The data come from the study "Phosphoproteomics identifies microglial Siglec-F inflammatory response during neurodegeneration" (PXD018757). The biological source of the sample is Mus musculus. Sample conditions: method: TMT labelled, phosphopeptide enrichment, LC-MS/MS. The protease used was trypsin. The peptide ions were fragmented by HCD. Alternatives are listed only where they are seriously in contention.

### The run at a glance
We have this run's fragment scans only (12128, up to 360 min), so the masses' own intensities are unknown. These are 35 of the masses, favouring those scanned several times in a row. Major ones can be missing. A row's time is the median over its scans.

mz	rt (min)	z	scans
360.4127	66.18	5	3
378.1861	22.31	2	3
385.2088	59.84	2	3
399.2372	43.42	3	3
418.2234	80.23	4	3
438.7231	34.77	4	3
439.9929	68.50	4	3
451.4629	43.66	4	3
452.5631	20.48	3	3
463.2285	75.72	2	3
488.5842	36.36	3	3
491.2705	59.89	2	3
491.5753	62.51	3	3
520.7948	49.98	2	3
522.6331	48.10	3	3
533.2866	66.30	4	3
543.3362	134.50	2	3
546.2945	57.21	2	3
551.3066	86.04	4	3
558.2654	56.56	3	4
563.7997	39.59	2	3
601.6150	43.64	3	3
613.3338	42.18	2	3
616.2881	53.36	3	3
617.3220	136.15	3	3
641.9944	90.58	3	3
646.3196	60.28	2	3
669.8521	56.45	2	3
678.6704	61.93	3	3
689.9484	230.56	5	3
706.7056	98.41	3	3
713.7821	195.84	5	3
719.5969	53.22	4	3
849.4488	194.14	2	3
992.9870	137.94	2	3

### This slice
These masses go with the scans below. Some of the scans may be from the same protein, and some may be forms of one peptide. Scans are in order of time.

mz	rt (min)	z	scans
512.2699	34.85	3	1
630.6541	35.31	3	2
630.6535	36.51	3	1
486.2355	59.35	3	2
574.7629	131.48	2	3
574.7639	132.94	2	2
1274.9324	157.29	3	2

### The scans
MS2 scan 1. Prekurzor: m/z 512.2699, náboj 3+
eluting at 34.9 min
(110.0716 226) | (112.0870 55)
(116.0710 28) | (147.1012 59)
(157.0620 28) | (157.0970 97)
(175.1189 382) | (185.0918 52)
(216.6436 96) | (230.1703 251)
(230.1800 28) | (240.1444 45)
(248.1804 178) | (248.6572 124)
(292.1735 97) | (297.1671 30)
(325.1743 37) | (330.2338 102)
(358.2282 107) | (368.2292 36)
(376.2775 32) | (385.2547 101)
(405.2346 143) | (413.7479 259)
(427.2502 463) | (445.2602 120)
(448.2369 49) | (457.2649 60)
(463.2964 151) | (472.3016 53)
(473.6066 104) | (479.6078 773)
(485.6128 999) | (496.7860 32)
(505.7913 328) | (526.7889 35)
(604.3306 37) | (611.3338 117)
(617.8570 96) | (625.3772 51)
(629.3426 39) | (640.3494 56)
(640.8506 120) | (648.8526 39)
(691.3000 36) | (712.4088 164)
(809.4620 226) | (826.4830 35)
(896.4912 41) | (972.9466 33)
Candidates:
1. (+229.16)-QS(+79.97)PSPSTRPIR [secure, 98%]
Peak labels: 479.6078 [parent-H3PO4^3+]; 427.2502 [b2-H3PO4]; 175.1189 [y1]; 505.7913 [y9^2+]; 413.7479 [y7^2+]; 230.1703 [tag ion]; 809.4620 [y7-NH3]; 712.4088 [y6-NH3]; 405.2346 [y7-NH3^2+]; 611.3338 [b4-H3PO4]; 358.2282 [b1]; 330.2338 [a1]; 385.2547 [y3]; 157.0970 [internal-PS-CO]; 457.2649 [y8^2+]; 112.0870 [imm(R-NH3)]; 185.0918 [internal-PS]; 625.3772 [y5-NH3]; 896.4912 [y8-NH3]; 368.2292 [y3-NH3]; 691.3000 [b4-H2O]; 526.7889 [b8-H3PO4^2+]; 826.4830 [y7]; 496.7860 [y9-H2O^2+]

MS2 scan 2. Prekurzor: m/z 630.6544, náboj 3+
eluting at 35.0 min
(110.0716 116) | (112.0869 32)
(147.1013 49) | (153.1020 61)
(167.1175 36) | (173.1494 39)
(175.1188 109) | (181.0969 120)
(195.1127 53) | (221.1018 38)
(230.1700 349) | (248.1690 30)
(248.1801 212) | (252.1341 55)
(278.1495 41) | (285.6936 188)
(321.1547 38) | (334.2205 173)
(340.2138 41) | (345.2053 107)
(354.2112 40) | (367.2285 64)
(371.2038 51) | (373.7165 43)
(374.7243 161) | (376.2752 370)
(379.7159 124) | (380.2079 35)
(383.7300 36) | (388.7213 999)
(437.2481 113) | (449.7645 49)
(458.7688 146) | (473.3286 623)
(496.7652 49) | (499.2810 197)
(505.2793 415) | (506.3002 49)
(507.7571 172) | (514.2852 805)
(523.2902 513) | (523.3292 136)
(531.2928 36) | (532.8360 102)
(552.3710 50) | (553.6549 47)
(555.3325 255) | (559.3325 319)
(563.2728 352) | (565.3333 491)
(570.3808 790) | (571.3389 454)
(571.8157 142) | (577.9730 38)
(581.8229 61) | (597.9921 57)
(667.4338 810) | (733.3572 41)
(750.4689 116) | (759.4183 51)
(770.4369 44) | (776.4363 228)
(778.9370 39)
Candidates:
1. (+229.16)-HRPSS(+79.97)PAT(+79.97)PPPK(+229.16) [probable, 85%]
2. (+229.16)-HRPS(+79.97)SPAT(+79.97)PPPK(+229.16) [outside chance, 15%]
Peak labels for the leading candidate: 388.7213 [b5-H3PO4^2+]; 667.4338 [y4]; 570.3808 [y3]; 473.3286 [y2]; 376.2752 [y1]; 563.2728 [b8-H3PO4^2+]; 230.1700 [tag ion]; 776.4363 [b5-H3PO4]; 285.6936 [y3^2+]; 334.2205 [y4^2+]; 523.3292 [b2]; 750.4689 [y5-H3PO4]; 110.0716 [imm(H)]; 437.2481 [b6-H3PO4^2+]; 345.2053 [b4-H2O^2+]; 367.2285 [b1]; 597.9921 [parent-H3PO4^3+]; 195.1127 [internal-PP]; 552.3710 [y3-H2O]; 506.3002 [b2-NH3]; 354.2112 [b4^2+]; 167.1175 [internal-PP-CO]; 112.0869 [imm(R-NH3)]

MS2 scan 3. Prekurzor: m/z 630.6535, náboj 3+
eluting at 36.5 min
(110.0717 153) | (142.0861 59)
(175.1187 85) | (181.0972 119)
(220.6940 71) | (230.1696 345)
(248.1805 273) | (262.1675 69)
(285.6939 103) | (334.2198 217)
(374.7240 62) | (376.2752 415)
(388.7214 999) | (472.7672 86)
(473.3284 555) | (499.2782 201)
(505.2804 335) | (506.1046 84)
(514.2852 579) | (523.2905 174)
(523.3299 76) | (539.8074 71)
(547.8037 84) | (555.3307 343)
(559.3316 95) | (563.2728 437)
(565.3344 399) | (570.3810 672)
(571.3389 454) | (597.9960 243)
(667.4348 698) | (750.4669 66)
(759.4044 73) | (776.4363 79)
Same precursor as scan 2, but 2 min later. The peaks in common include that scan's b2, y1, y2, y3, y3^2+, y4 and y4^2+.
Candidates:
1. (+229.16)-HRPSS(+79.97)PAT(+79.97)PPPK(+229.16) [probable, 90%]
2. (+229.16)-HRPS(+79.97)SPAT(+79.97)PPPK(+229.16) [outside chance, 10%]
Peak labels for the leading candidate: 388.7214 [b5-H3PO4^2+]; 667.4348 [y4]; 570.3810 [y3]; 473.3284 [y2]; 563.2728 [b8-H3PO4^2+]; 376.2752 [y1]; 230.1696 [tag ion]; 597.9960 [parent-H3PO4^3+]; 334.2198 [y4^2+]; 110.0717 [imm(H)]; 285.6939 [y3^2+]; 472.7672 [b7-H3PO4^2+]; 776.4363 [b5-H3PO4]; 523.3299 [b2]; 262.1675 [b2^2+]; 750.4669 [y5-H3PO4]

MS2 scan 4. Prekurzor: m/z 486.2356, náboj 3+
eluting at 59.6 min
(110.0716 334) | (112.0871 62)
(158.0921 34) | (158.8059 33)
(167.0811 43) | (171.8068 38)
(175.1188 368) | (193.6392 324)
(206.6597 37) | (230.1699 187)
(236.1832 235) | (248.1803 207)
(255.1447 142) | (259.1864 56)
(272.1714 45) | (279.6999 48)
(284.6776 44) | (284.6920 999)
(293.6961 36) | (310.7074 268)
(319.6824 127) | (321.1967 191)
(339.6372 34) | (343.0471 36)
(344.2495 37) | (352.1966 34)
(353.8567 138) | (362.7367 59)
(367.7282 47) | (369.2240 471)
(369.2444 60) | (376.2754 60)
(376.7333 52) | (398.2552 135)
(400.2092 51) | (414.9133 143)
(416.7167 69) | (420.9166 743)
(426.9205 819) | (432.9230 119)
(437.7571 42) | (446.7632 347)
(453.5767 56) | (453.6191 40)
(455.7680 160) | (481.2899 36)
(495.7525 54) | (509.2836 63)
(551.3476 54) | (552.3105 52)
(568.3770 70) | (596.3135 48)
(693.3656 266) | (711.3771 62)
Candidates:
1. (+229.16)-RLS(+79.97)PSAS(+79.97)PPR [uncertain, 50%]
2. (+229.16)-RLS(+79.97)PS(+79.97)ASPPR [uncertain, 50%]
Peak labels for the leading candidate: 284.6920 [b3-H3PO4^2+]; 369.2240 [y3]; 175.1188 [y1]; 193.6392 [b1^2+]; 693.3656 [y7-H3PO4]; 230.1699 [tag ion]; 255.1447 [y2-NH3]; 568.3770 [b3-H3PO4]; 416.7167 [b5-H2O^2+]; 509.2836 [y5-H3PO4]; 112.0871 [imm(R-NH3)]; 453.5767 [parent-H3PO4^3+]; 495.7525 [b7-H3PO4^2+]; 376.7333 [b5-H3PO4^2+]; 596.3135 [y6-H3PO4]; 272.1714 [y2]; 158.0921 [y1-NH3]; 352.1966 [y3-NH3]

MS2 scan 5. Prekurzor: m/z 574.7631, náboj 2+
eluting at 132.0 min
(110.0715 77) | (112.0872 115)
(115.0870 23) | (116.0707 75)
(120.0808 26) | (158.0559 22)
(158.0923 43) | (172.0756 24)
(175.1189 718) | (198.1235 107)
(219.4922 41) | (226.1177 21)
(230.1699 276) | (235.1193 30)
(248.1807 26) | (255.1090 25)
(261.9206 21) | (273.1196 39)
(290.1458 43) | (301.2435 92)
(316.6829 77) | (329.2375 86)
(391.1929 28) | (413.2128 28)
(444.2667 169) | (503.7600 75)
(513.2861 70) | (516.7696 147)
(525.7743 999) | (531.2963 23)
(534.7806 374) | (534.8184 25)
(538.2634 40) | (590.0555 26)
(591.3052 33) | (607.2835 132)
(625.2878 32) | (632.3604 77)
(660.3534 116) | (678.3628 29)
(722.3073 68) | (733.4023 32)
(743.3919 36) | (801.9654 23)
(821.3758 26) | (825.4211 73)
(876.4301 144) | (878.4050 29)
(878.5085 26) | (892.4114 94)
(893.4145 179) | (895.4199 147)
Candidates:
1. (+229.16)-VDS(+79.97)FTDR [secure, 98%]
Peak labels: 525.7743 [parent-H3PO4^2+]; 175.1189 [y1]; 230.1699 [tag ion]; 444.2667 [b2]; 876.4301 [b6-H3PO4]; 607.2835 [y5-H3PO4]; 660.3534 [b4-H3PO4]; 112.0872 [imm(R-NH3)]; 301.2435 [a1]; 329.2375 [b1]; 513.2861 [b3-H3PO4]; 722.3073 [y6-H3PO4]; 158.0923 [y1-NH3]; 290.1458 [y2]; 538.2634 [y4]; 273.1196 [y2-NH3]; 391.1929 [y3]; 120.0808 [imm(F)]

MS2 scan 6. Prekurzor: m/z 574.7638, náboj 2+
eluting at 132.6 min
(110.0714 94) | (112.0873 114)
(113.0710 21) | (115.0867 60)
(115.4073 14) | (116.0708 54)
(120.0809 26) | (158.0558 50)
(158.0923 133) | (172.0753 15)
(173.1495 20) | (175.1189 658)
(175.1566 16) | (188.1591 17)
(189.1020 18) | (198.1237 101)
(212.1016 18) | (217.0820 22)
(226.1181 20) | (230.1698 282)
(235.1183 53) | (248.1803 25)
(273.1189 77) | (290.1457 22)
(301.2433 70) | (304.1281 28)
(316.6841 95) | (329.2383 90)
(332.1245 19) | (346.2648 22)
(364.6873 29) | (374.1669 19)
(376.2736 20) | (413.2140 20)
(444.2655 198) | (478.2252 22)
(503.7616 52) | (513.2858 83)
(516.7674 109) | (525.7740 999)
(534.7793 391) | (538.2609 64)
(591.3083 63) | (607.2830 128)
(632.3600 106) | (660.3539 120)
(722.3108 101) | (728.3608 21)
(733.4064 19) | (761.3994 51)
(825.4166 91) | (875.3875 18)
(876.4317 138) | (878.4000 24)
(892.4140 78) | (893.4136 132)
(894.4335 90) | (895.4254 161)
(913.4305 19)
Same precursor as scan 5. Shared peaks include scan 5's b1, b2, y1, y2 and y4.
Candidates:
1. (+229.16)-VDS(+79.97)FTDR [secure, 99%]
Peak labels: 525.7740 [parent-H3PO4^2+]; 175.1189 [y1]; 230.1698 [tag ion]; 444.2655 [b2]; 876.4317 [b6-H3PO4]; 158.0923 [y1-NH3]; 607.2830 [y5-H3PO4]; 660.3539 [b4-H3PO4]; 112.0873 [imm(R-NH3)]; 722.3108 [y6-H3PO4]; 329.2383 [b1]; 513.2858 [b3-H3PO4]; 273.1189 [y2-NH3]; 301.2433 [a1]; 538.2609 [y4]; 761.3994 [b5-H3PO4]; 120.0809 [imm(F)]; 217.0820 [internal-TD]; 290.1457 [y2]; 374.1669 [y3-NH3]

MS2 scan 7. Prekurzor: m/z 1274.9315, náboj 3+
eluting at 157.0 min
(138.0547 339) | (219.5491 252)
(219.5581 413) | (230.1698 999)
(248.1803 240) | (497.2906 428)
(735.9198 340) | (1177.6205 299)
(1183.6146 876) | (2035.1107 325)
Candidates: no confident match

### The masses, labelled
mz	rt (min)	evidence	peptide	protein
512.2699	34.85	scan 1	(+229.16)-QS(+79.97)PSPSTRPIR	Srrm1
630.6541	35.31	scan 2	(+229.16)-HRPSS(+79.97)PAT(+79.97)PPPK(+229.16) (site uncertain)	Srrm1
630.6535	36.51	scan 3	(+229.16)-HRPSS(+79.97)PAT(+79.97)PPPK(+229.16) (site uncertain)	Srrm1
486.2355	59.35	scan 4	(+229.16)-RLS(+79.97)PSAS(+79.97)PPR (site uncertain)	Srrm1
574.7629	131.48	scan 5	(+229.16)-VDS(+79.97)FTDR	Ppm1e
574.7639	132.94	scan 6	(+229.16)-VDS(+79.97)FTDR	Ppm1e
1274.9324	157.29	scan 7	no label	-

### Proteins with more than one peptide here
- Scans 1, 2, 3 and 4: 3 peptides of Serine/arginine repetitive matrix protein 1 (Srrm1, Q52KI8). These scans cover residues 385-394, 397-408 and 730-740 of its 946 residues.